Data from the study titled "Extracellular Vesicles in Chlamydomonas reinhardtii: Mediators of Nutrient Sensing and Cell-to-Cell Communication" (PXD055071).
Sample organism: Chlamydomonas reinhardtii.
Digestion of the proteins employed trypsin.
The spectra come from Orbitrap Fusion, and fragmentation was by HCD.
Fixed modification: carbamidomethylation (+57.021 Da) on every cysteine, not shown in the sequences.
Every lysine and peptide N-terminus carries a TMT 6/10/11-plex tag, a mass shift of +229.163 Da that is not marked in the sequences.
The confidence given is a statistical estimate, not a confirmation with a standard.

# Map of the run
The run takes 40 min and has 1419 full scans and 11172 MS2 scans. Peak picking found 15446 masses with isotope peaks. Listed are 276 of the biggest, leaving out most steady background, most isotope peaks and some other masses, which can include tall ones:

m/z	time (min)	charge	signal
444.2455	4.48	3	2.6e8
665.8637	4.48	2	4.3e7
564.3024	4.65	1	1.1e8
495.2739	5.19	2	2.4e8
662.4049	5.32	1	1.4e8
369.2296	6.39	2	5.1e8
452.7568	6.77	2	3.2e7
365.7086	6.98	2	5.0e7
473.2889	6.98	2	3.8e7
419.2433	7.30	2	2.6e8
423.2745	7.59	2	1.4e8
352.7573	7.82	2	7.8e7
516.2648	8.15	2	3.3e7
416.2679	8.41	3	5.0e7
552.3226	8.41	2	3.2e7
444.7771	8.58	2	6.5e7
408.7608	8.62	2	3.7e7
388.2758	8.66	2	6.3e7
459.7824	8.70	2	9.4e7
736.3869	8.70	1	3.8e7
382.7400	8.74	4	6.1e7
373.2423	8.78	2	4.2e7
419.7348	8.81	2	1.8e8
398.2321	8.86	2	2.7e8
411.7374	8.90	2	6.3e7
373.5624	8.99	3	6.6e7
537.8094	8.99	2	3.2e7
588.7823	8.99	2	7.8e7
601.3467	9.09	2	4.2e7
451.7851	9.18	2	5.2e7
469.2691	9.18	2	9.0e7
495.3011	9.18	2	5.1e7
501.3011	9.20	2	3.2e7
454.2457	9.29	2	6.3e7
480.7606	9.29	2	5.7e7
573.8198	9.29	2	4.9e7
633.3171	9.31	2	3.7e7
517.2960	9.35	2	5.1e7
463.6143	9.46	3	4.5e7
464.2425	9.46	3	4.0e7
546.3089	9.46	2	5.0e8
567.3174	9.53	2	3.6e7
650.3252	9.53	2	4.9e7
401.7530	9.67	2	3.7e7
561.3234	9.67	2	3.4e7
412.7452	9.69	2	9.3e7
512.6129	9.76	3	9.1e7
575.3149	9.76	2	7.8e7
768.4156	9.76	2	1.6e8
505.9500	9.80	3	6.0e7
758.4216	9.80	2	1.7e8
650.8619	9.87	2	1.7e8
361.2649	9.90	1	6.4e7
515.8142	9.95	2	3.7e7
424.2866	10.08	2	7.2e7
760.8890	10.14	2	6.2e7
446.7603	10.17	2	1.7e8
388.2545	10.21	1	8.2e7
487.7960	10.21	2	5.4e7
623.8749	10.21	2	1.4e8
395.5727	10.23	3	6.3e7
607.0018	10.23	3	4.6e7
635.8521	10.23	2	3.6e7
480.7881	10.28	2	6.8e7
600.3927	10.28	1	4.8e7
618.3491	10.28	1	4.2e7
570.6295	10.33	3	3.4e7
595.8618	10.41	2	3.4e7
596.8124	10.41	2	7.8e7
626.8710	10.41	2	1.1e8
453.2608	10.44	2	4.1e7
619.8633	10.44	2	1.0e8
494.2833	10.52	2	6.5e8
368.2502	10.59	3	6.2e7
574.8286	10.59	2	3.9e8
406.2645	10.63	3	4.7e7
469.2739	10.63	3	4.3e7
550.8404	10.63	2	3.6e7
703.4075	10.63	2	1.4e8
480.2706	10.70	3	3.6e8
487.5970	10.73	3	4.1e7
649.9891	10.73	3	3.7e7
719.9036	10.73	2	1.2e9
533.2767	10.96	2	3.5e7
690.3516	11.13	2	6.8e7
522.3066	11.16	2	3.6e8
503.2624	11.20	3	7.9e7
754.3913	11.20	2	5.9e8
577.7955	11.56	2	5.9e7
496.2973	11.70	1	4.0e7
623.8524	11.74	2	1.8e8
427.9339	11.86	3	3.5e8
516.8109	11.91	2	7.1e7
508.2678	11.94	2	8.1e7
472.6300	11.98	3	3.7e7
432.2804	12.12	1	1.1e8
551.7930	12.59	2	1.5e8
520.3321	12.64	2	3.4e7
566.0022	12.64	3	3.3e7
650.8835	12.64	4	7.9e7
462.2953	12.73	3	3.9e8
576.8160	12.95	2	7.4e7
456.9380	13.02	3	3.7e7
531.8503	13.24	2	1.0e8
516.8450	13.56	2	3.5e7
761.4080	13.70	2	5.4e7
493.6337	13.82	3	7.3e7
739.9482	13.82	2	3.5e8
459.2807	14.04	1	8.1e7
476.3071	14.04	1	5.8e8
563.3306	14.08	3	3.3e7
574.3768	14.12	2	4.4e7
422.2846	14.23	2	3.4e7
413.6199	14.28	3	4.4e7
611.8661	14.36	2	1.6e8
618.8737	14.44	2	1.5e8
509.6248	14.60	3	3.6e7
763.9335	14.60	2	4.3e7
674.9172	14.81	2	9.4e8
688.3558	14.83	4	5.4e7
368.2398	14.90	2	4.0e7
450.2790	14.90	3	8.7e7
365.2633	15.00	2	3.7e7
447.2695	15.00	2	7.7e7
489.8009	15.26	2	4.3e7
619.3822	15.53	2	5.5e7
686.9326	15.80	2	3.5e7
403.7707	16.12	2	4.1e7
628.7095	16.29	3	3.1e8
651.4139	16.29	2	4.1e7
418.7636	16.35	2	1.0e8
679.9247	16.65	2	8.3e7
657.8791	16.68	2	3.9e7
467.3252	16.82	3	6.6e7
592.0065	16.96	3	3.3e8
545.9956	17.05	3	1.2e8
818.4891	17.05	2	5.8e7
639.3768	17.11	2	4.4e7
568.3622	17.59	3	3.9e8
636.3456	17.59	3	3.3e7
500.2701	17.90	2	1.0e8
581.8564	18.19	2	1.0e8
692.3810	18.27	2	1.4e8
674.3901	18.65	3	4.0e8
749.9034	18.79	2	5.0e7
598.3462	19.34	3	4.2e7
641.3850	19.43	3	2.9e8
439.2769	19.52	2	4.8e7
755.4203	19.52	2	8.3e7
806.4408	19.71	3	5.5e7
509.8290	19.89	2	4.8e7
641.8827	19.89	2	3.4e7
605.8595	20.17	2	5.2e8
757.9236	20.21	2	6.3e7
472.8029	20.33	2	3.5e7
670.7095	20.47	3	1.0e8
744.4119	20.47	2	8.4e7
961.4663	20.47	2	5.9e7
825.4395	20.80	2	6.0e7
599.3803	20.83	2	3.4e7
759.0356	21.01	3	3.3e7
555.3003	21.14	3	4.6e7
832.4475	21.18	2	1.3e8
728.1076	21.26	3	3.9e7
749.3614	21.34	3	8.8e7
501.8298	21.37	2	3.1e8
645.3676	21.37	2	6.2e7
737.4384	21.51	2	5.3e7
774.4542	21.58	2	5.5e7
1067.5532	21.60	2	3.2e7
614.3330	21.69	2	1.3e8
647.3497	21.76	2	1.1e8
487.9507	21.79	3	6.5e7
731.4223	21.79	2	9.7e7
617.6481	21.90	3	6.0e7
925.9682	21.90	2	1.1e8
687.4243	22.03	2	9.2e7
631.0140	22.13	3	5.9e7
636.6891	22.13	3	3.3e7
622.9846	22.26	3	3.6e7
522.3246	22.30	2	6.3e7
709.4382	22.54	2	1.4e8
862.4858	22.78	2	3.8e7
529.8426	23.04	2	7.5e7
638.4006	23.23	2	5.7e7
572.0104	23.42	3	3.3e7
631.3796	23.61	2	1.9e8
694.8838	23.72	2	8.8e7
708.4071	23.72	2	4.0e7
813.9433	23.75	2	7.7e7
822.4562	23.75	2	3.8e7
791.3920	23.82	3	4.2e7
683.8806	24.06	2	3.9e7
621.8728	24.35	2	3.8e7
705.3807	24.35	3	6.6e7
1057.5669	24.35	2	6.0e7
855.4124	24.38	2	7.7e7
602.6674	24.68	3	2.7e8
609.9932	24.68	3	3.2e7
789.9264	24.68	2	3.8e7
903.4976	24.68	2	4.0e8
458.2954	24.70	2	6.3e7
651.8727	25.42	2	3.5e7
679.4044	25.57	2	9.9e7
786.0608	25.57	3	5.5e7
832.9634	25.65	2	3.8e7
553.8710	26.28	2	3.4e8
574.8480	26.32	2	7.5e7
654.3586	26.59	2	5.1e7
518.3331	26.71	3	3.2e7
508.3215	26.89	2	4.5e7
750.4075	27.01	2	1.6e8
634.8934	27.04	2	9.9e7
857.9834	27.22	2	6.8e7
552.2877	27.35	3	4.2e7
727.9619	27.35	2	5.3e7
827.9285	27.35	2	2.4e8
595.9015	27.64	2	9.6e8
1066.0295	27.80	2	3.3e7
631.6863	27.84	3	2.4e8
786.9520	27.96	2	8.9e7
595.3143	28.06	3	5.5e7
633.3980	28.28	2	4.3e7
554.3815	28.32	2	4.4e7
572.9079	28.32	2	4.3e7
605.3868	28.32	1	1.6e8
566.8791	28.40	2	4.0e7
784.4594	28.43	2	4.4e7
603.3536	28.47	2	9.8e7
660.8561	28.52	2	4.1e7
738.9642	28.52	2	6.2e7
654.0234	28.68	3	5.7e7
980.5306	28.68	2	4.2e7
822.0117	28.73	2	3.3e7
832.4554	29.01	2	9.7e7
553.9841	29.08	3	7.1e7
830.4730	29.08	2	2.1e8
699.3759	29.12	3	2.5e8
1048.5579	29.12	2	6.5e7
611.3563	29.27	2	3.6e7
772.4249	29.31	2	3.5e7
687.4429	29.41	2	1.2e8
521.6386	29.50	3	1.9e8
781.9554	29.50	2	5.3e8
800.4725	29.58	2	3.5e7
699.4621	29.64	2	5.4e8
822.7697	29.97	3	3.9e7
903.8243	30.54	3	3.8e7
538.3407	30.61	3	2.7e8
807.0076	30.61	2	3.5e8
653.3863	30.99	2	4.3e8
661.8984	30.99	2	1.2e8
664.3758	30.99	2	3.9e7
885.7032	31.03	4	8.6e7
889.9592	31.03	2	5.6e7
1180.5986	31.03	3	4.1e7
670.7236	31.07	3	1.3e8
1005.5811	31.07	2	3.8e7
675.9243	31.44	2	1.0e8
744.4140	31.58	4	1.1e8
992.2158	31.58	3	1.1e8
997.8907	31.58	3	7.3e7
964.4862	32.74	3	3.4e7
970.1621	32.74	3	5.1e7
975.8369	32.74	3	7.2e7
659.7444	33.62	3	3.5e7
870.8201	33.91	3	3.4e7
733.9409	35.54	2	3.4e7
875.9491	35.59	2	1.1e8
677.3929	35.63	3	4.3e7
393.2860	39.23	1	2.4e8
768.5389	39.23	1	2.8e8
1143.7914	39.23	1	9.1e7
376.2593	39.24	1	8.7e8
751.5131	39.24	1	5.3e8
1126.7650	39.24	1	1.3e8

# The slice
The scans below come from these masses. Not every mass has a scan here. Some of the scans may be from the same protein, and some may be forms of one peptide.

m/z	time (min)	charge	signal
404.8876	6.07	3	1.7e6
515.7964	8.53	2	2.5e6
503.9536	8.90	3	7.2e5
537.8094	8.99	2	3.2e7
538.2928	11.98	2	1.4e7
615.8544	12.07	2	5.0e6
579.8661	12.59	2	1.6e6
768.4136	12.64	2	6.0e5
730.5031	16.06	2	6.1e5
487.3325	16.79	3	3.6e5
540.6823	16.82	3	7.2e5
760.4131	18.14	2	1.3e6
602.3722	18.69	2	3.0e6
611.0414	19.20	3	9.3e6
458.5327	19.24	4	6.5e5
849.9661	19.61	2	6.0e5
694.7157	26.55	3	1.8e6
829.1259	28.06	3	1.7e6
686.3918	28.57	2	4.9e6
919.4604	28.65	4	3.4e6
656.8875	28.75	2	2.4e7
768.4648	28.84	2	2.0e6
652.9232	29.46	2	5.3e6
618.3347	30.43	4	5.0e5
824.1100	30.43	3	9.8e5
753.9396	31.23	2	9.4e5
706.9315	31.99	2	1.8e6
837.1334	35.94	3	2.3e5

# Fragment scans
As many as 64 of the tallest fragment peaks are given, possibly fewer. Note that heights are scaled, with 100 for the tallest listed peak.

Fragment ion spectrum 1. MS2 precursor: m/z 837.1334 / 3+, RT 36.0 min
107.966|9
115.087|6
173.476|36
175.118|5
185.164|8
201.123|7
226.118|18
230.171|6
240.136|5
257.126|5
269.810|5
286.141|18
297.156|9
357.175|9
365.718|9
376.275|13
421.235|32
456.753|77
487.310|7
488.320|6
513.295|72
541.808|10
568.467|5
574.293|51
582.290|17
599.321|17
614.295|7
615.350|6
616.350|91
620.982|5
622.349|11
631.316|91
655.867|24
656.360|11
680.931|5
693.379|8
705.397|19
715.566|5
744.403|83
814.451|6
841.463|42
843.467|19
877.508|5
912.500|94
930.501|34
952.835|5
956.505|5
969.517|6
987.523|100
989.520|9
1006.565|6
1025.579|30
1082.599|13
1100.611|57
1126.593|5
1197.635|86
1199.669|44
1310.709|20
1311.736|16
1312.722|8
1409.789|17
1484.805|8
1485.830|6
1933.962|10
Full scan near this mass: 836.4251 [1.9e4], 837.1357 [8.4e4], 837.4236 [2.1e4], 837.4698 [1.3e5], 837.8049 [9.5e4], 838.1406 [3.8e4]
Interpreted peaks: 175.118 (y1), 226.118 (PQ internal), 230.171 (whole tag), 286.141 (GVE internal), 297.156 (PQA internal), 357.175 (AIGD internal), 456.753 (y9-H2O 2+), 487.310 (b3), 541.808 (y11-H2O 2+), 574.293 (y5), 582.290 (PQAIGD internal), 614.295 (y6-NH3), 616.350 (b4), 631.316 (y6), 705.397 (y14-H2O 2+), 744.403 (y7), 841.463 (b6), 843.467 (y8), 912.500 (b7), 930.501 (y9), 969.517 (y10-H2O), 987.523 (y10), 1025.579 (b8), 1082.599 (b9), 1100.611 (y11), 1197.635 (b10), 1199.669 (y12), 1310.709 (b11), 1409.789 (b12), 1484.805 (y15)
Leading candidate: TGVEPQAIGDIVIGSVLGPSSQR
Certainty: 0.99
Not ruled out: none close

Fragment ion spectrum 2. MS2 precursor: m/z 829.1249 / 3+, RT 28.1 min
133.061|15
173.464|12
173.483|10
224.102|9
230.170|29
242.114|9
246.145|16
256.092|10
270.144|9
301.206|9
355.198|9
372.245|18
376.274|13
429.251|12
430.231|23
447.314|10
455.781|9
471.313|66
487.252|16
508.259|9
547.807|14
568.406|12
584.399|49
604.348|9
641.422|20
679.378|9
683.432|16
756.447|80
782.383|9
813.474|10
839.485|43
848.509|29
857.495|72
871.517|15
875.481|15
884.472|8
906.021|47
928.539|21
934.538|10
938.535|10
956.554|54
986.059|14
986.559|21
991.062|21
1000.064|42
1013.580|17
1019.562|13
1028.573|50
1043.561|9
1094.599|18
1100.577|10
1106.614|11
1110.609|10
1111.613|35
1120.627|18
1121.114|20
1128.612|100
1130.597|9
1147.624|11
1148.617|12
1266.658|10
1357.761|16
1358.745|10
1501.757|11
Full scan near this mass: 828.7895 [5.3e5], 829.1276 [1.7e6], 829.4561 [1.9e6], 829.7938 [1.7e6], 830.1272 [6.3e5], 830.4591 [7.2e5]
Interpreted peaks: 133.061 (y1), 224.102 (SGP-H2O internal), 230.170 (whole tag), 242.114 (SGP internal), 246.145 (y2), 301.206 (b1), 355.198 (GPSL internal), 372.245 (b2), 430.231 (y4), 471.313 (b3), 487.252 (y5), 568.406 (PLK internal), 584.399 (b4), 641.422 (b5), 679.378 (y11 2+), 683.432 (DPLK internal), 756.447 (b6), 839.485 (b7-H2O), 848.509 (b13 2+), 857.495 (b7), 871.517 (PLKDTS internal), 906.021 (b14 2+), 956.554 (b8), 991.062 (b16-H2O 2+), 1000.064 (b16 2+), 1013.580 (b9), 1019.562 (b17-H2O 2+), 1028.573 (b17 2+), 1110.609 (b10-H2O), 1111.613 (b19-H2O 2+), 1120.627 (b19 2+), 1128.612 (b10), 1130.597 (y9-NH3), 1147.624 (y9), 1357.761 (y11)
Leading candidate: AAVIGDTVGDPLKDTSGPSLN
Certainty: 0.99
Not ruled out: none close

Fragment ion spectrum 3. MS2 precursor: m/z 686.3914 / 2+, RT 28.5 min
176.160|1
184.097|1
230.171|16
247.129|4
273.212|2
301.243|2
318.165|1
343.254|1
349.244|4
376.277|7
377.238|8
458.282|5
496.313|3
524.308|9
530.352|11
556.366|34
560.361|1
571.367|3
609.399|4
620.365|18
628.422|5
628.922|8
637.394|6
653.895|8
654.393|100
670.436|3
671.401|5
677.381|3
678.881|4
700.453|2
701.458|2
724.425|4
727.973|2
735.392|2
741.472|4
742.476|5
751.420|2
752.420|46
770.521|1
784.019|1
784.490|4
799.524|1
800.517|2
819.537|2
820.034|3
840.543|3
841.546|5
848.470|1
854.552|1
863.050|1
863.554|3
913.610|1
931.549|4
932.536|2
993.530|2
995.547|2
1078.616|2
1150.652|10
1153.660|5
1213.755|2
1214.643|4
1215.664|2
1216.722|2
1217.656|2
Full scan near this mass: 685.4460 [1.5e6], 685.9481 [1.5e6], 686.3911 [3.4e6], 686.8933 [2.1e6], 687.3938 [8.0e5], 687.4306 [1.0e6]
Interpreted peaks: 230.171 (whole tag), 349.244 (a1), 376.277 (y1), 377.238 (b1), 496.313 (a2), 524.308 (b2), 556.366 (y3-CH4SO), 609.399 (a3), 620.365 (y3), 637.394 (b3), 654.393 (prec-CH4SO 2+), 677.381 (prec-H2O 2+), 724.425 (a4), 735.392 (y4), 752.420 (b4), 848.470 (y5), 931.549 (y6-CH4SO), 995.547 (y6)
Leading candidate: FFIDPM[+15.9949]K
Certainty: 0.99
Not ruled out: none close

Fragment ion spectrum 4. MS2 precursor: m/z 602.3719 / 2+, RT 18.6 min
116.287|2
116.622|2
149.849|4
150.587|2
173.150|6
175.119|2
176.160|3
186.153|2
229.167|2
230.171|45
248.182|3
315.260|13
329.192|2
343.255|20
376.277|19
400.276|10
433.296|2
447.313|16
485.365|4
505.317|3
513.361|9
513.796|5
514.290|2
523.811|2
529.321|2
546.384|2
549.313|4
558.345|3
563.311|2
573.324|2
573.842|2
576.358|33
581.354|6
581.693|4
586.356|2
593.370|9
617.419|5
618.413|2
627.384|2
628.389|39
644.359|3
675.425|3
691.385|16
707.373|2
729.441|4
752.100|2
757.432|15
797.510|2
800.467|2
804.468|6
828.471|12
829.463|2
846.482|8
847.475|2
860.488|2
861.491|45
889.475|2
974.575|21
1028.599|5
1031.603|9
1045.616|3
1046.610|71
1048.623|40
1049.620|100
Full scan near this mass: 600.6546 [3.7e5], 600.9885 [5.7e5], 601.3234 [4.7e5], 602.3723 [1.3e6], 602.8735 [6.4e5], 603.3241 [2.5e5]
Interpreted peaks: 230.171 (whole tag), 315.260 (a1), 343.255 (b1), 376.277 (y1), 400.276 (b2), 447.313 (y2), 485.365 (a3), 513.361 (b3), 558.345 (y3-H2O), 576.358 (y3), 593.370 (prec-H2O 2+), 628.389 (b4), 691.385 (y4), 729.441 (a5), 757.432 (b5), 804.468 (y5), 828.471 (b6), 861.491 (y6)
Leading candidate: LGLDEAK
Certainty: 0.99
Not ruled out: none close

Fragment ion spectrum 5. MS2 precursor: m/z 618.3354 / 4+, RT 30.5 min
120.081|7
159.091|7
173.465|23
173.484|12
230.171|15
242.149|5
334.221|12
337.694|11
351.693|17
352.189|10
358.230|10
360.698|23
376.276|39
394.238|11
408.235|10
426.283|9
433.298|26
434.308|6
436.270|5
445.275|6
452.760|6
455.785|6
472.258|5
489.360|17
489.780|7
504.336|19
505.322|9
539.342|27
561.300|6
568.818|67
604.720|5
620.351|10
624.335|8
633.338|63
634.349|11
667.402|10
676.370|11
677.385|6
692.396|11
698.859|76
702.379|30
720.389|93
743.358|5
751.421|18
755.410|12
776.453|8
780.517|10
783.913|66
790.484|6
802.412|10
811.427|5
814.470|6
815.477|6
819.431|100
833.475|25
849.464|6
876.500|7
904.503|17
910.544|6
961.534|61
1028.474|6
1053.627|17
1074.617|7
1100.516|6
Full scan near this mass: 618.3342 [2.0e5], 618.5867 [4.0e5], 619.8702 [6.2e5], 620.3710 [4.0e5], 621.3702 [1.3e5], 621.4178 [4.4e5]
Interpreted peaks: 120.081 (imm F), 230.171 (whole tag), 242.149 (IAG internal), 358.230 (b1), 376.276 (y1), 489.780 (y6 2+), 539.342 (y2), 568.818 (y8 2+), 624.335 (y9-H2O 2+), 633.338 (y9 2+), 692.396 (a4), 698.859 (y10 2+), 702.379 (b4-H2O), 720.389 (b4), 751.421 (y4), 783.913 (y12 2+), 819.431 (y13 2+), 833.475 (b5), 904.503 (b6), 961.534 (b7), 1074.617 (b8)
Leading candidate: QFNTIAGLMEGTARPDYK
Certainty: 0.99
Not ruled out: none close

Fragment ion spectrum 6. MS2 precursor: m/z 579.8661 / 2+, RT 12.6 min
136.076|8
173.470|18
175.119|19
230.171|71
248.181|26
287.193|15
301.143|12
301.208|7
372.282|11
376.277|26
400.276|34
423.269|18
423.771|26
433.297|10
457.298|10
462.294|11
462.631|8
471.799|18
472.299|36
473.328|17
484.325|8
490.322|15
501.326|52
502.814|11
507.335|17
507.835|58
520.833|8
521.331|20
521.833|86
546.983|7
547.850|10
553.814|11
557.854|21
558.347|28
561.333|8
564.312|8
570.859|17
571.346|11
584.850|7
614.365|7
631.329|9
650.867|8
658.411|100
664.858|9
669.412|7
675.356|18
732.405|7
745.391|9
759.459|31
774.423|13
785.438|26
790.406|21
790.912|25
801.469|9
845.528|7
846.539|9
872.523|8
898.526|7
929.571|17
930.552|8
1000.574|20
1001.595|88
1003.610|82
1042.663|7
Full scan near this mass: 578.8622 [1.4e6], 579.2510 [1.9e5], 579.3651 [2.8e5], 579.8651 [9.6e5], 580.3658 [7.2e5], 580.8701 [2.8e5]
Interpreted peaks: 230.171 (whole tag), 287.193 (b1), 372.282 (a2), 376.277 (y1), 400.276 (b2), 433.297 (y2), 473.328 (a3), 490.322 (y3), 501.326 (b3), 570.859 (prec-H2O 2+), 658.411 (y5), 669.412 (b5), 759.459 (y6)
Leading candidate: GLTPAGGK
Certainty: 0.99
Not ruled out: none close

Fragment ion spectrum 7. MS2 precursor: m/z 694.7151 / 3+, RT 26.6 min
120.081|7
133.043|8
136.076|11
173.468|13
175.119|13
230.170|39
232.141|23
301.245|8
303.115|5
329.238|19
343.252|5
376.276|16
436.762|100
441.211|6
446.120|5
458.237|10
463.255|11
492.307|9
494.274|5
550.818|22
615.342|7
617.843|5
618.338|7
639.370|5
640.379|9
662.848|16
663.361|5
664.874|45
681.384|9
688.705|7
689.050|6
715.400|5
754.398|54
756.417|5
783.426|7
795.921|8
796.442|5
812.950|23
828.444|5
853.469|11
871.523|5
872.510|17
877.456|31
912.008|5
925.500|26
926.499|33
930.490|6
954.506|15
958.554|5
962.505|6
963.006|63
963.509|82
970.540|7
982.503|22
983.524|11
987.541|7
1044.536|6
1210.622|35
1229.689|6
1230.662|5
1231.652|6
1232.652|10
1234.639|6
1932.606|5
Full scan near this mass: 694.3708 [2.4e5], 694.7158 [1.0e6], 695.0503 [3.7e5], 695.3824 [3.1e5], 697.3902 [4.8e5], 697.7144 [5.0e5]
Interpreted peaks: 120.081 (imm F), 136.076 (imm Y), 175.119 (y1), 230.170 (whole tag), 232.141 (y2), 301.245 (a1), 329.238 (b1), 436.762 (y6 2+), 441.211 (y4-NH3), 458.237 (y4), 492.307 (b2), 494.274 (y7 2+), 550.818 (y8 2+), 615.342 (y9 2+), 639.370 (b3), 664.874 (y10 2+), 688.705 (prec-H2O 3+), 689.050 (prec-NH3 3+), 754.398 (b4), 795.921 (y12 2+), 812.950 (b10 2+), 853.469 (b5), 872.510 (y6), 877.456 (y13 2+), 954.506 (b13 2+), 982.503 (b6), 987.541 (y7), 1210.622 (b8), 1229.689 (y9)
Leading candidate: VYFDVEIDGKPEGR
Certainty: 0.99
Not ruled out: none close

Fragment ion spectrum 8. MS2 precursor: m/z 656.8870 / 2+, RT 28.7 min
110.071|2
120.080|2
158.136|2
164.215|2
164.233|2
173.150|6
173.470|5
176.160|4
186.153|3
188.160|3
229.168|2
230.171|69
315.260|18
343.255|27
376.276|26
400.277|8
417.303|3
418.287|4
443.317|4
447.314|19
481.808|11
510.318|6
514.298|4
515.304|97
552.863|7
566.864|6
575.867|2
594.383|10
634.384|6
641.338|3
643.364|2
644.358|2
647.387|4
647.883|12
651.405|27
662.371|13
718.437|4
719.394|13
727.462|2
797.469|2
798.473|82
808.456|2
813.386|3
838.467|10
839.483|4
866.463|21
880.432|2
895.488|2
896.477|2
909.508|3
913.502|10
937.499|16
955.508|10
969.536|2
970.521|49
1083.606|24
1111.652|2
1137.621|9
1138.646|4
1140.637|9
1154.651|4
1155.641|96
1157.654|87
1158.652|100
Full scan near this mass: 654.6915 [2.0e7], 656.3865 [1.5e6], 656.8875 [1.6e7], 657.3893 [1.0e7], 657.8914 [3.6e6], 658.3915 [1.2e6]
Interpreted peaks: 120.080 (imm F), 230.171 (whole tag), 315.260 (a1), 343.255 (b1), 376.276 (y1), 400.277 (b2), 447.314 (y2), 515.304 (b3), 594.383 (y3), 634.384 (y4-NH3), 644.358 (b4-H2O), 647.883 (prec-H2O 2+), 651.405 (y4), 662.371 (b4), 719.394 (b5), 798.473 (y5), 838.467 (a6), 866.463 (b6), 895.488 (y6-H2O), 896.477 (y6-NH3), 909.508 (a7), 913.502 (y6), 937.499 (b7), 970.521 (y7)
Leading candidate: LGDFGFAK
Certainty: 0.98
Not ruled out: none close

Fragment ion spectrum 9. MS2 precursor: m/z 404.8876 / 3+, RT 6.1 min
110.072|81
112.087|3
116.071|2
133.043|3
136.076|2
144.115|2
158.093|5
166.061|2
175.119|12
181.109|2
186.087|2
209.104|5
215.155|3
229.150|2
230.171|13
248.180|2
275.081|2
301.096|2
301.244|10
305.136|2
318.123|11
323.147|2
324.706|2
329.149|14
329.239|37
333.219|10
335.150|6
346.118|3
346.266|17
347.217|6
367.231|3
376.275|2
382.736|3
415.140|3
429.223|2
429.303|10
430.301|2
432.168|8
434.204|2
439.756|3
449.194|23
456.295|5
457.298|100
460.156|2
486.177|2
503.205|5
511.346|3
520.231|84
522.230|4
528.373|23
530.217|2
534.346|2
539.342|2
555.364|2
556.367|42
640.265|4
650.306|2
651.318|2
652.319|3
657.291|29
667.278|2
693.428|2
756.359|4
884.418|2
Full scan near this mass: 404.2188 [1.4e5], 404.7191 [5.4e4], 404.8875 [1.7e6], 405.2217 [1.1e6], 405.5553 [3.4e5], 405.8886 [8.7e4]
Interpreted peaks: 110.072 (imm H), 112.087 (imm R-NH3), 133.043 (imm C(cam)), 158.093 (y1-NH3), 175.119 (y1), 181.109 (HA-CO internal), 186.087 (AN internal), 209.104 (HA internal), 230.171 (whole tag), 275.081 (NC internal), 301.244 (a1), 318.123 (y2-NH3), 323.147 (HAN internal), 329.149 (y5 2+), 329.239 (b1), 335.150 (y2), 346.118 (ANC internal), 347.217 (b4 2+), 382.736 (b5 2+), 429.303 (a2), 432.168 (y3-NH3), 439.756 (b6 2+), 449.194 (y3), 457.298 (b2), 503.205 (y4-NH3), 520.231 (y4), 528.373 (a3), 539.342 (b3-NH3), 556.367 (b3), 640.265 (y5-NH3), 657.291 (y5), 693.428 (b4), 756.359 (y6), 884.418 (y7)
Leading candidate: VQVHANCR
Certainty: 0.99
Not ruled out: none close

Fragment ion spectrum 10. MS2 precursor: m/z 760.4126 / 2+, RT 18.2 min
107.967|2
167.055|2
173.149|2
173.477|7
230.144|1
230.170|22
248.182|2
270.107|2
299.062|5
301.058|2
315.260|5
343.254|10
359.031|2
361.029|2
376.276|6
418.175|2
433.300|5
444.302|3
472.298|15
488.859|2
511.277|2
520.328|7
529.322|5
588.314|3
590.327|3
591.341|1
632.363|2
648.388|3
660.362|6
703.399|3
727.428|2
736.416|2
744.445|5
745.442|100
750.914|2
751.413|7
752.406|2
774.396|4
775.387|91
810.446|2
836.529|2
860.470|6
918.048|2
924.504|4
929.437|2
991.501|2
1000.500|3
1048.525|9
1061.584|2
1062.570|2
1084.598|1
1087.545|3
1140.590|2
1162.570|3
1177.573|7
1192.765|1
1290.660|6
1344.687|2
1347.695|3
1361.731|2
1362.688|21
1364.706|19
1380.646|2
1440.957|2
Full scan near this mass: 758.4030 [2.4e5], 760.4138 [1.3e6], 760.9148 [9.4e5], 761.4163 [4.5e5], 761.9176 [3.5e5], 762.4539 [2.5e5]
Interpreted peaks: 230.170 (whole tag), 270.107 (DPG internal), 315.260 (a1), 343.254 (b1), 376.276 (y1), 433.300 (y2), 444.302 (a2), 472.298 (b2), 520.328 (y3), 529.322 (b3), 632.363 (a4), 648.388 (y5), 660.362 (b4), 727.428 (y6-H2O), 745.442 (y6), 751.413 (prec-H2O 2+), 775.387 (b5), 860.470 (y7), 991.501 (y8), 1000.500 (b8), 1048.525 (y9), 1087.545 (b9), 1177.573 (y10)
Leading candidate: LEGMDPGASGK
Certainty: 0.99
Not ruled out: none close

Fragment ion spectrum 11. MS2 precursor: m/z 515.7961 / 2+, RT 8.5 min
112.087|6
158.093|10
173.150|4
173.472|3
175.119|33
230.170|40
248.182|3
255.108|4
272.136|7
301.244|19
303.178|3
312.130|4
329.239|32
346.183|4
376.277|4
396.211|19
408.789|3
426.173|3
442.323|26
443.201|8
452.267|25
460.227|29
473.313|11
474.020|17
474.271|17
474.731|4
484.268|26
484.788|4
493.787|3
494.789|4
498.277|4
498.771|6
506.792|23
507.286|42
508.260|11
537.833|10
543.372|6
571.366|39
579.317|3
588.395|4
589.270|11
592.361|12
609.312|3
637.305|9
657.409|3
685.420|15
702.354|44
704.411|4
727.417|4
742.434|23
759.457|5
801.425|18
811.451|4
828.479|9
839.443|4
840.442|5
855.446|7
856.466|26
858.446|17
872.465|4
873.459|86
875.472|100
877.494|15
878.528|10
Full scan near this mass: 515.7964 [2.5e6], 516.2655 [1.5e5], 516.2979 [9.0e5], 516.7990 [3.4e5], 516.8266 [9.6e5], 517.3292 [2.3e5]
Interpreted peaks: 112.087 (imm R-NH3), 158.093 (y1-NH3), 175.119 (y1), 230.170 (whole tag), 272.136 (y2-NH3), 301.244 (a1), 329.239 (b1), 346.183 (y3), 442.323 (b2), 443.201 (y4-NH3), 460.227 (y4), 506.792 (prec-H2O 2+), 507.286 (prec-NH3 2+), 543.372 (a3), 571.366 (b3), 589.270 (y5), 702.354 (y6), 742.434 (b5), 828.479 (a6), 839.443 (b6-NH3), 840.442 (b6-NH3 isotope), 856.466 (b6)
Leading candidate: VLENGNR
Certainty: 0.99
Not ruled out: none close

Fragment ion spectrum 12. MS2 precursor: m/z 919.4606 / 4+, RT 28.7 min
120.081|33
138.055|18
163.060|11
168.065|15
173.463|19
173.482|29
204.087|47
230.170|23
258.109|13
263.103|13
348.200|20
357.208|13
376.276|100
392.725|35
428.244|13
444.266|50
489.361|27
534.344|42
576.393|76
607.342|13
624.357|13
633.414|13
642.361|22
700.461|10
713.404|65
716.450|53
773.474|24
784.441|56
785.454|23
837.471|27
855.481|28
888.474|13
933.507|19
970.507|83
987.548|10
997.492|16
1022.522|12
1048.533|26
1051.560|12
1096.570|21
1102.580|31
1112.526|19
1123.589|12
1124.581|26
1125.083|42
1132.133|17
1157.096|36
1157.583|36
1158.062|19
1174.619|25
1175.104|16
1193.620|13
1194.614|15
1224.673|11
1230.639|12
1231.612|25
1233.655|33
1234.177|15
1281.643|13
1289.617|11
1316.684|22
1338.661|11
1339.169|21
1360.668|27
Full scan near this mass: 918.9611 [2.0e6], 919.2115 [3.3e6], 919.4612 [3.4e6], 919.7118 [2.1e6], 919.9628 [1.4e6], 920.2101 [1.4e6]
Interpreted peaks: 120.081 (imm F), 230.170 (whole tag), 258.109 (AAD internal), 263.103 (DF internal), 376.276 (y1), 444.266 (b2), 489.361 (y2), 576.393 (y3), 624.357 (b4-H2O), 642.361 (b4), 713.404 (b5), 716.450 (y5-CH4SO), 773.474 (y6-CH4SO), 784.441 (b6), 837.471 (y6), 855.481 (b7), 888.474 (PDKNFG internal), 933.507 (y7-CH4SO), 970.507 (b8), 997.492 (y7), 1022.522 (b16 2+), 1048.533 (y8-CH4SO), 1112.526 (y8), 1124.581 (b18 2+), 1125.083 (y17-CH4SO 2+), 1157.096 (y17 2+), 1231.612 (b20 2+), 1289.617 (b11), 1338.661 (b22 2+), 1339.169 (b22 2+ isotope), 1360.668 (b12)
Leading candidate: VDPTAAADFDGAPDKNFGVDVDCGGM[+15.9949]SIK selected as M+2
Certainty: 0.99
Not ruled out: none close

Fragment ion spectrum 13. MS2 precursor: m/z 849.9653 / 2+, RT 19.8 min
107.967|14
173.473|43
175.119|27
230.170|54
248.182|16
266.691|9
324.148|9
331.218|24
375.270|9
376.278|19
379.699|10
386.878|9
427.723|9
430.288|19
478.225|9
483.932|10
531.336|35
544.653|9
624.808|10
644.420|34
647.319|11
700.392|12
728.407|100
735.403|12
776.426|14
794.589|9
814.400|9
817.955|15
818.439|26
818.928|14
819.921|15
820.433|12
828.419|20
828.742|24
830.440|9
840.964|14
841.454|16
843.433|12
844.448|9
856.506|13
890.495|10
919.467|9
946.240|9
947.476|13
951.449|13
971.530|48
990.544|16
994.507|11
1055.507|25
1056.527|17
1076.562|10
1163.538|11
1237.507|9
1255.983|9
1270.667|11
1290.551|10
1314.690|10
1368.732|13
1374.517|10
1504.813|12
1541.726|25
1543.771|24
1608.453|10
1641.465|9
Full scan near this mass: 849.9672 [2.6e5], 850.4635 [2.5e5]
Interpreted peaks: 175.119 (y1), 230.170 (whole tag), 331.218 (b1), 430.288 (b2), 531.336 (b3), 644.420 (b4), 728.407 (y7), 840.964 (prec-H2O 2+), 841.454 (prec-NH3 2+), 843.433 (y8), 856.506 (b6), 971.530 (b7), 1055.507 (y10)
Leading candidate: TVTLPDDPTGAVQR
Certainty: 0.95
Not ruled out: none close

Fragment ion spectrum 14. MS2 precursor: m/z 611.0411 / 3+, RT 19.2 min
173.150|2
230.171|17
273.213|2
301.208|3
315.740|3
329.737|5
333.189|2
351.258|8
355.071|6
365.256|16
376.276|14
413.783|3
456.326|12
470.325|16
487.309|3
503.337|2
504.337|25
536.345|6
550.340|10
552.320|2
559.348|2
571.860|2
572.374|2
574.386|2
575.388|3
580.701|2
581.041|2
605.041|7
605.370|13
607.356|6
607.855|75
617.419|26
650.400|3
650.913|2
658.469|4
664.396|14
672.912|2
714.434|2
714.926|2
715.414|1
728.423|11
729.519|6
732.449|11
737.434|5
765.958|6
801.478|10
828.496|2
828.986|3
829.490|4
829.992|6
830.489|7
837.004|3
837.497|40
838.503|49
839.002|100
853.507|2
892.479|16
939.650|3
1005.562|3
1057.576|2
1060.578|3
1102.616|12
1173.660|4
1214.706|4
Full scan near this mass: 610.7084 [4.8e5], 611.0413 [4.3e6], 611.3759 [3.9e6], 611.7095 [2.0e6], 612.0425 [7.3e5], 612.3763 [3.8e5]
Interpreted peaks: 230.171 (whole tag), 273.213 (a1), 301.208 (b1), 329.737 (b2 2+), 365.256 (b3 2+), 376.276 (y1), 413.783 (b4 2+), 470.325 (b5 2+), 487.309 (y2-NH3), 504.337 (y2), 550.340 (b6 2+), 605.041 (prec-H2O 3+), 605.370 (prec-NH3 3+), 607.855 (b7 2+), 617.419 (y3), 658.469 (b2), 664.396 (b8 2+), 714.434 (y4-H2O), 715.414 (y4-NH3), 728.423 (b9 2+), 732.449 (y4), 765.958 (y9 2+), 892.479 (y5), 939.650 (b5), 1005.562 (y6), 1102.616 (y7), 1173.660 (y8), 1214.706 (b7)
Leading candidate: AKAPLCDIQK
Certainty: 0.99
Not ruled out: none close

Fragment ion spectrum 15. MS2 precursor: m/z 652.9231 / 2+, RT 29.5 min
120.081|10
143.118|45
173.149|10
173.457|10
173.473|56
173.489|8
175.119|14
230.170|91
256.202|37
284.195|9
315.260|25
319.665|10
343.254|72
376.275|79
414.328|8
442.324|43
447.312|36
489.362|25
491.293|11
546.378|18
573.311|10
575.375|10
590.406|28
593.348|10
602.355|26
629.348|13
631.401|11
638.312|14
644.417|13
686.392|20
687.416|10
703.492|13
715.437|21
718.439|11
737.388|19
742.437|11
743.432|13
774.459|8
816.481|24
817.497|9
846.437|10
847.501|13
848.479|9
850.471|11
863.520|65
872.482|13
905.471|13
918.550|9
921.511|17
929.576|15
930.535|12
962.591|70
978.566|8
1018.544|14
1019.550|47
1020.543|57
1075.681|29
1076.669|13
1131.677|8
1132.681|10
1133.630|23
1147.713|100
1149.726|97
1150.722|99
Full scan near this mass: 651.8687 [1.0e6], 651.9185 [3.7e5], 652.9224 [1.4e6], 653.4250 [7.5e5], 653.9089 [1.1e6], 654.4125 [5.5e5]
Interpreted peaks: 230.170 (whole tag), 315.260 (a1), 343.254 (b1), 376.275 (y1), 414.328 (a2), 442.324 (b2), 489.362 (y2), 590.406 (y3), 602.355 (b3), 644.417 (prec-NH3 2+), 703.492 (y4), 715.437 (b4), 816.481 (b5), 863.520 (y5), 929.576 (b6), 962.591 (y6)
Leading candidate: LVCLTLK
Certainty: 0.99
Not ruled out: none close

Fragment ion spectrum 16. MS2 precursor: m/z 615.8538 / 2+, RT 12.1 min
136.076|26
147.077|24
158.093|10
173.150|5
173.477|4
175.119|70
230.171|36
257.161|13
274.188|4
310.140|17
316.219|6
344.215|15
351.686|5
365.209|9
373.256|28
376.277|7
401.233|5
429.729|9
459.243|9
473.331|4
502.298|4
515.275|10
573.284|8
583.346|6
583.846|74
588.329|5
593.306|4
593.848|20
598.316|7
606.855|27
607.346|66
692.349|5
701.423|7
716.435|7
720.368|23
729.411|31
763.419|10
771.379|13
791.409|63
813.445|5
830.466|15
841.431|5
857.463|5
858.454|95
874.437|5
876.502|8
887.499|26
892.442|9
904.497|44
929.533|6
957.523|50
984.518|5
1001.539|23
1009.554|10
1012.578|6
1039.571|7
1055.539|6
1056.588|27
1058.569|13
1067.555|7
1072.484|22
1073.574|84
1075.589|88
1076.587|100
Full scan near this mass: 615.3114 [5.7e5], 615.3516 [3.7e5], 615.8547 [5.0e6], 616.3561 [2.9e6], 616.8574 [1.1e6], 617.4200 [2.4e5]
Interpreted peaks: 158.093 (y1-NH3), 175.119 (y1), 230.171 (whole tag), 257.161 (y2-NH3), 274.188 (y2), 316.219 (a1), 344.215 (b1), 373.256 (y3), 401.233 (b2), 502.298 (y4), 515.275 (b3), 598.316 (b4-H2O), 606.855 (prec-H2O 2+), 607.346 (prec-NH3 2+), 716.435 (y6), 729.411 (b5), 813.445 (y7-NH3), 830.466 (y7), 841.431 (b6-NH3), 858.454 (b6), 887.499 (y8), 929.533 (a7), 957.523 (b7), 1039.571 (b8-NH3), 1056.588 (b8)
Leading candidate: NGNTIEVVR
Certainty: 0.99
Not ruled out: none close

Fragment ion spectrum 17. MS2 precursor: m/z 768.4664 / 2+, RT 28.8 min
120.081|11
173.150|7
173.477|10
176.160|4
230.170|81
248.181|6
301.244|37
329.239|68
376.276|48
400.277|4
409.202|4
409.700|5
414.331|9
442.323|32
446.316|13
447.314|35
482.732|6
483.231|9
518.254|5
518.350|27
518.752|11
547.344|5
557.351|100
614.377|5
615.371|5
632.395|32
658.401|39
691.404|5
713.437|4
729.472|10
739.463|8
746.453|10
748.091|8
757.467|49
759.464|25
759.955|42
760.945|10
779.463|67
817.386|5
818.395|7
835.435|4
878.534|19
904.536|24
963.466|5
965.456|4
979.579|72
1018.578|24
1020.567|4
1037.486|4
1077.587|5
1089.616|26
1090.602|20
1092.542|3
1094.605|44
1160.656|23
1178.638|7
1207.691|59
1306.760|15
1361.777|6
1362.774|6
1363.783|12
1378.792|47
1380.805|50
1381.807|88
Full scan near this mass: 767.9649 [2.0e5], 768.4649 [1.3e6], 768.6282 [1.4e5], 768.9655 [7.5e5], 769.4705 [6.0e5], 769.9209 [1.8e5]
Interpreted peaks: 120.081 (imm F), 230.170 (whole tag), 301.244 (a1), 329.239 (b1), 376.276 (y1), 414.331 (a2), 442.323 (b2), 447.314 (y2), 518.350 (y3), 557.351 (b3), 615.371 (y4-NH3), 632.395 (y4), 658.401 (b4), 729.472 (a5), 739.463 (b5-H2O), 757.467 (b5), 759.464 (prec-H2O 2+), 759.955 (prec-NH3 2+), 779.463 (y5), 878.534 (y6), 904.536 (b6), 979.579 (y7), 1018.578 (b7), 1077.587 (y8-NH3), 1089.616 (b8), 1094.605 (y8), 1160.656 (b9), 1207.691 (y9)
Leading candidate: VIDTVFNAAK
Certainty: 0.99
Not ruled out: none close

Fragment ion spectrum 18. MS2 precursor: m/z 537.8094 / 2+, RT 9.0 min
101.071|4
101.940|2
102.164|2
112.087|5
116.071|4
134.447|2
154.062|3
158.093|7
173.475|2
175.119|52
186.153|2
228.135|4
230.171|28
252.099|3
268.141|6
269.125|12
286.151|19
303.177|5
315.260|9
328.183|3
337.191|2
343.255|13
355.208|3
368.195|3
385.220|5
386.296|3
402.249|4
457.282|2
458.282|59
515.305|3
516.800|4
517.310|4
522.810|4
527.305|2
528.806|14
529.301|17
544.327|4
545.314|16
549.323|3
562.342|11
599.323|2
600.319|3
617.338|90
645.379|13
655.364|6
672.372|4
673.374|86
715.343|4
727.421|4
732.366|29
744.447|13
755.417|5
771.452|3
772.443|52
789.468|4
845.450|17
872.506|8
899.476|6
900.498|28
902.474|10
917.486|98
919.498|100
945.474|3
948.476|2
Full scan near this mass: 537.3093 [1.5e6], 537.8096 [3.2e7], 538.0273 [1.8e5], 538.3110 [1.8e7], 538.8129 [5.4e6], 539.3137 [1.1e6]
Interpreted peaks: 101.071 (imm Q), 112.087 (imm R-NH3), 158.093 (y1-NH3), 175.119 (y1), 228.135 (QV internal), 230.171 (whole tag), 286.151 (y2-NH3), 303.177 (y2), 315.260 (a1), 343.255 (b1), 385.220 (y3-NH3), 402.249 (y3), 458.282 (b2), 527.305 (b3-H2O), 528.806 (prec-H2O 2+), 529.301 (prec-NH3 2+), 545.314 (b3), 599.323 (y5-H2O), 617.338 (y5), 645.379 (a4), 655.364 (b4-H2O), 673.374 (b4), 715.343 (y6-NH3), 732.366 (y6), 744.447 (a5), 755.417 (b5-NH3), 772.443 (b5), 872.506 (a6), 900.498 (b6)
Leading candidate: LDSQVQR
Certainty: 0.99
Not ruled out: none close

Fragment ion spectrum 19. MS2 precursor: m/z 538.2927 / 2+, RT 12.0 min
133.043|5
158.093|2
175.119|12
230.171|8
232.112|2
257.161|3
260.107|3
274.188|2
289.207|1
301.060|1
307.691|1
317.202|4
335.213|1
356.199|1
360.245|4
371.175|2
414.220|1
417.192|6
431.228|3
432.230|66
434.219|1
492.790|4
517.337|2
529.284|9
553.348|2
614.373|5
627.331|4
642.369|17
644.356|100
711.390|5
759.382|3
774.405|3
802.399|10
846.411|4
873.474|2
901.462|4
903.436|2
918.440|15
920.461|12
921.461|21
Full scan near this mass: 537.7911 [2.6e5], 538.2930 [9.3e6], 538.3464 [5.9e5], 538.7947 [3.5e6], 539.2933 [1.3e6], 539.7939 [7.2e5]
Interpreted peaks: 133.043 (imm C(cam)), 158.093 (y1-NH3), 175.119 (y1), 230.171 (whole tag), 232.112 (CV-CO internal), 257.161 (y2-NH3), 260.107 (CV internal), 274.188 (y2), 289.207 (a1), 317.202 (b1), 371.175 (PIC internal), 414.220 (b2-H2O), 417.192 (y3-NH3), 432.230 (b2), 434.219 (y3), 529.284 (b3), 614.373 (a4), 627.331 (y5-NH3), 642.369 (b4), 644.356 (y5), 759.382 (y6), 774.405 (a5), 802.399 (b5), 873.474 (a6), 901.462 (b6)
Leading candidate: SDPICVR
Certainty: 0.99
Not ruled out: none close

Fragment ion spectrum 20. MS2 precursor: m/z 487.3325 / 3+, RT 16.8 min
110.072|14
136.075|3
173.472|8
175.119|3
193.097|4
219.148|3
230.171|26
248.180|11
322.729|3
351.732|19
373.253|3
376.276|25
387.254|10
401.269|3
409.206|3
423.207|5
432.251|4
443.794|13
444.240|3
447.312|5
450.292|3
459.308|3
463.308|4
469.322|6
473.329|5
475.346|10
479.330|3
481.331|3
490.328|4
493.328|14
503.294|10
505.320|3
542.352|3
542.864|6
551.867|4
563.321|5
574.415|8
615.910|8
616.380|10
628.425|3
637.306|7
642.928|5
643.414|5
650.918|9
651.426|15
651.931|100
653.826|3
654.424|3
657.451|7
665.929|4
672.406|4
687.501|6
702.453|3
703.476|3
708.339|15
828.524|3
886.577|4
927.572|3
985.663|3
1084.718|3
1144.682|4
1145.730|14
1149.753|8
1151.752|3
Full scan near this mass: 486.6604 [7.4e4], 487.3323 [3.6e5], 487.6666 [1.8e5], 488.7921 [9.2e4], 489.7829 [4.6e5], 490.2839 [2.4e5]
Interpreted peaks: 230.171 (whole tag), 322.729 (b2 2+), 376.276 (y1), 387.254 (b3 2+), 443.794 (b4 2+), 475.346 (y2), 481.331 (prec-H2O 3+), 493.328 (b5 2+), 542.864 (b6 2+), 574.415 (y3), 687.501 (y4), 886.577 (b4), 985.663 (b5), 1084.718 (b6)
Leading candidate: GKEIVVK
Certainty: 0.95
Not ruled out: none close

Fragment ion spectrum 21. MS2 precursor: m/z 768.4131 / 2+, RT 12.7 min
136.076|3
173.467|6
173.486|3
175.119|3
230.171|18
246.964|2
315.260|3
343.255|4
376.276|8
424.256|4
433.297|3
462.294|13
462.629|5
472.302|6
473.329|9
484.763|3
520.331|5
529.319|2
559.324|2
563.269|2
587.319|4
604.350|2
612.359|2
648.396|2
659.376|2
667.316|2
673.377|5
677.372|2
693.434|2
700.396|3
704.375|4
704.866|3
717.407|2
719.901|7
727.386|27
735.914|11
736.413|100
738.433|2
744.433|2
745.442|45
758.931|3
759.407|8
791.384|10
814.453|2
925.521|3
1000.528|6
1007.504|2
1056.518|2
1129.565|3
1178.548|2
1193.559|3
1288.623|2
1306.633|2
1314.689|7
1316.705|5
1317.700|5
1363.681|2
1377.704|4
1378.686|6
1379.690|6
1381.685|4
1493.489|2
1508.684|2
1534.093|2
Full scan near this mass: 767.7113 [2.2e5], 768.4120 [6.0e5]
Relative to scan 10, the neutral mass is about 16.00 Da heavier. The peaks in common include that scan's b1, b2, b3, y1, y2, y3, y5 and y6. Shifted by that mass: that scan's b5 to 791.384, y8 to 1007.504, y10 to 1193.559.
Interpreted peaks: 230.171 (whole tag), 315.260 (a1), 343.255 (b1), 376.276 (y1), 433.297 (y2), 472.302 (b2), 520.331 (y3), 529.319 (b3), 612.359 (b4-CH4SO), 648.396 (y5), 727.386 (b5-CH4SO), 736.413 (prec-CH4SO 2+), 745.442 (y6), 759.407 (prec-H2O 2+), 791.384 (b5), 1000.528 (y9-CH4SO), 1007.504 (y8), 1129.565 (y10-CH4SO), 1193.559 (y10)
Leading candidate: LEGM[+15.9949]DPGASGK
Certainty: 0.99
Not ruled out: none close

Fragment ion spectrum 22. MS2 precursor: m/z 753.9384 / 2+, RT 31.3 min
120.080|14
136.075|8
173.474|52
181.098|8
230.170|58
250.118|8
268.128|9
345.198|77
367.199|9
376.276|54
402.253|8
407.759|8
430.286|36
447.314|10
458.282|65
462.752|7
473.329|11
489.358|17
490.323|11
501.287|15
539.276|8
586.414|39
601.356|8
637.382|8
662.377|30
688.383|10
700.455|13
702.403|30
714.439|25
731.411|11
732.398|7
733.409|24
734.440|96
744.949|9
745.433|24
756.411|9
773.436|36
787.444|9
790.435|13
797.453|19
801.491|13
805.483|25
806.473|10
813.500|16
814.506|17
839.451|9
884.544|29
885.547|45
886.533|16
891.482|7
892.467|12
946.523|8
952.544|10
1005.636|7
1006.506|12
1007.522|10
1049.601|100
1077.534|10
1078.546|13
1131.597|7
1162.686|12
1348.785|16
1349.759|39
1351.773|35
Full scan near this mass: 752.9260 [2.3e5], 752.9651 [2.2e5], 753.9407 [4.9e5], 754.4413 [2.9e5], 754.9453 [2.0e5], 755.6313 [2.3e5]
Interpreted peaks: 120.080 (imm F), 230.170 (whole tag), 345.198 (b1), 376.276 (y1), 430.286 (a2), 458.282 (b2), 490.323 (y2), 637.382 (y3), 702.403 (b4), 734.440 (y4), 745.433 (prec-NH3 2+), 773.436 (b5), 805.483 (y5), 952.544 (y6), 1049.601 (y7), 1131.597 (b8), 1162.686 (y8)
Leading candidate: DIPFAPFNK
Certainty: 0.99
Not ruled out: none close

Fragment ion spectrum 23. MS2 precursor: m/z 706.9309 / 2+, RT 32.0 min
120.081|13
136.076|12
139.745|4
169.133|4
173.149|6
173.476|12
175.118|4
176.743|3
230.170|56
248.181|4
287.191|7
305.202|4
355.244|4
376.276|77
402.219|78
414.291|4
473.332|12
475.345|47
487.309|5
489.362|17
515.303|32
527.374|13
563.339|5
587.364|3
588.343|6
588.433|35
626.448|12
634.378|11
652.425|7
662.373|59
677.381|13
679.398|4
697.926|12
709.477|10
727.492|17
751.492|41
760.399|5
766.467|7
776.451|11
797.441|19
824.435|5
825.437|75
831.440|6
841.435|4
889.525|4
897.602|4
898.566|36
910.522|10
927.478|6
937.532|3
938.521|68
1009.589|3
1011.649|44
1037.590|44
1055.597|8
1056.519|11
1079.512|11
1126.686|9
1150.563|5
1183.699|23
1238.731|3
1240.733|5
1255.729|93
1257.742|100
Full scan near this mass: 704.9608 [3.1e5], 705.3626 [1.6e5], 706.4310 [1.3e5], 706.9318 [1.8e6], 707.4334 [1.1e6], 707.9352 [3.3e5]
Interpreted peaks: 120.081 (imm F), 136.076 (imm Y), 230.170 (whole tag), 287.191 (b1), 376.276 (y1), 402.219 (b2), 475.345 (y2), 487.309 (a3), 515.303 (b3), 588.433 (y3), 634.378 (a4), 662.373 (b4), 697.926 (prec-H2O 2+), 751.492 (y4), 797.441 (a5), 825.437 (b5), 898.566 (y5), 910.522 (a6), 938.521 (b6), 1009.589 (a7), 1011.649 (y6), 1037.590 (b7), 1126.686 (y7)
Leading candidate: GDLFYIVK
Certainty: 0.99
Not ruled out: none close

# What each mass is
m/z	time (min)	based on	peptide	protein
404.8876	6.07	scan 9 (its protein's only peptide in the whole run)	VQVHANCR	CFAP20 (rests on one peptide)
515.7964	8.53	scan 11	VLENGNR	cGMP-dependent protein kinase (A0A2K3CTP9)
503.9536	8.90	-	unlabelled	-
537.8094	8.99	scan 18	LDSQVQR	cGMP-dependent protein kinase (A0A2K3CTP9)
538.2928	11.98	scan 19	SDPICVR	EGF-like domain-containing protein (A0A2K3D287)
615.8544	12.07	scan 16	NGNTIEVVR	cGMP-dependent protein kinase (A0A2K3CTP9)
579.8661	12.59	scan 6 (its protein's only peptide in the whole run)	GLTPAGGK	SAP domain-containing protein (A0A2K3D7C1) (rests on one peptide)
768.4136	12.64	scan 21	LEGM[+15.9949]DPGASGK	cGMP-dependent protein kinase (A0A2K3CTP9)
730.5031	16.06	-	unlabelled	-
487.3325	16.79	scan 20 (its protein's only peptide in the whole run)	GKEIVVK	DNA-directed RNA polymerase subunit beta (A0A2K3D6S1) (rests on one peptide)
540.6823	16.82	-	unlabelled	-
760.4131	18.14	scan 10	LEGMDPGASGK	cGMP-dependent protein kinase (A0A2K3CTP9)
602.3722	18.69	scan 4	LGLDEAK	acetyl-CoA C-acyltransferase (A8J6J6)
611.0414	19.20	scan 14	AKAPLCDIQK	EGF-like domain-containing protein (A0A2K3D287)
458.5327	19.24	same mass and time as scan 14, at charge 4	AKAPLCDIQK	EGF-like domain-containing protein (A0A2K3D287)
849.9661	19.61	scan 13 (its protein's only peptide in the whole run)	TVTLPDDPTGAVQR	DNA-directed RNA polymerase subunit beta (A0A2K3E045) (rests on one peptide)
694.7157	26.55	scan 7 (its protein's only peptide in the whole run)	VYFDVEIDGKPEGR	Peptidyl-prolyl cis-trans isomerase (A8J282) (rests on one peptide)
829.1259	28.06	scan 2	AAVIGDTVGDPLKDTSGPSLN	H(+)-exporting diphosphatase (A8J0B0)
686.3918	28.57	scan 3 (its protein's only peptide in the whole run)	FFIDPM[+15.9949]K	H/ACA ribonucleoprotein complex subunit (A0A2K3CZF8) (rests on one peptide)
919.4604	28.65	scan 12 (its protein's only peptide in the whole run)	VDPTAAADFDGAPDKNFGVDVDCGGM[+15.9949]SIK selected as M+2	Pherophorin domain-containing protein (A0A2K3DNE7) (rests on one peptide)
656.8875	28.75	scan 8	LGDFGFAK	cGMP-dependent protein kinase (A0A2K3CTP9)
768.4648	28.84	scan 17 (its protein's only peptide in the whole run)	VIDTVFNAAK	Uncharacterized protein (A8J3W1) (rests on one peptide)
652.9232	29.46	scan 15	LVCLTLK	cGMP-dependent protein kinase (A0A2K3CTP9)
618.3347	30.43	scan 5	QFNTIAGLMEGTARPDYK	H(+)-exporting diphosphatase (A8J0B0)
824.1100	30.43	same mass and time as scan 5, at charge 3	QFNTIAGLMEGTARPDYK	H(+)-exporting diphosphatase (A8J0B0)
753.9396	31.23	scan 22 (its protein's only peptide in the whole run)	DIPFAPFNK	Eukaryotic translation initiation factor 3 subunit 7 (A0A2K3DSI2) (rests on one peptide)
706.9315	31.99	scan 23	GDLFYIVK	cGMP-dependent protein kinase (A0A2K3CTP9)
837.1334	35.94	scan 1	TGVEPQAIGDIVIGSVLGPSSQR	acetyl-CoA C-acyltransferase (A8J6J6)

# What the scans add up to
- Scans 1 and 4: 2 peptides of acetyl-CoA C-acyltransferase (CHLRE_17g723650v5, A8J6J6). These scans cover residues 87-109 and 372-378 of its 461 residues.
- Scans 2 and 5: 2 peptides of H(+)-exporting diphosphatase (CHLRE_09g394436v5, A8J0B0). These scans cover residues 602-619 and 709-729 of its 763 residues.
- Scans 8, 10, 11, 15, 16, 18, 21 and 23: 7 peptides of cGMP-dependent protein kinase (CHLRE_16g663200v5, A0A2K3CTP9). These scans cover residues 50-56, 205-212, 259-265, 320-328, 346-356 and 525-539 of its 707 residues.
- Scans 14 and 19: 2 peptides of EGF-like domain-containing protein (CHLRE_12g489300v5, A0A2K3D287). These scans cover residues 21-30 and 64-70 of its 1063 residues.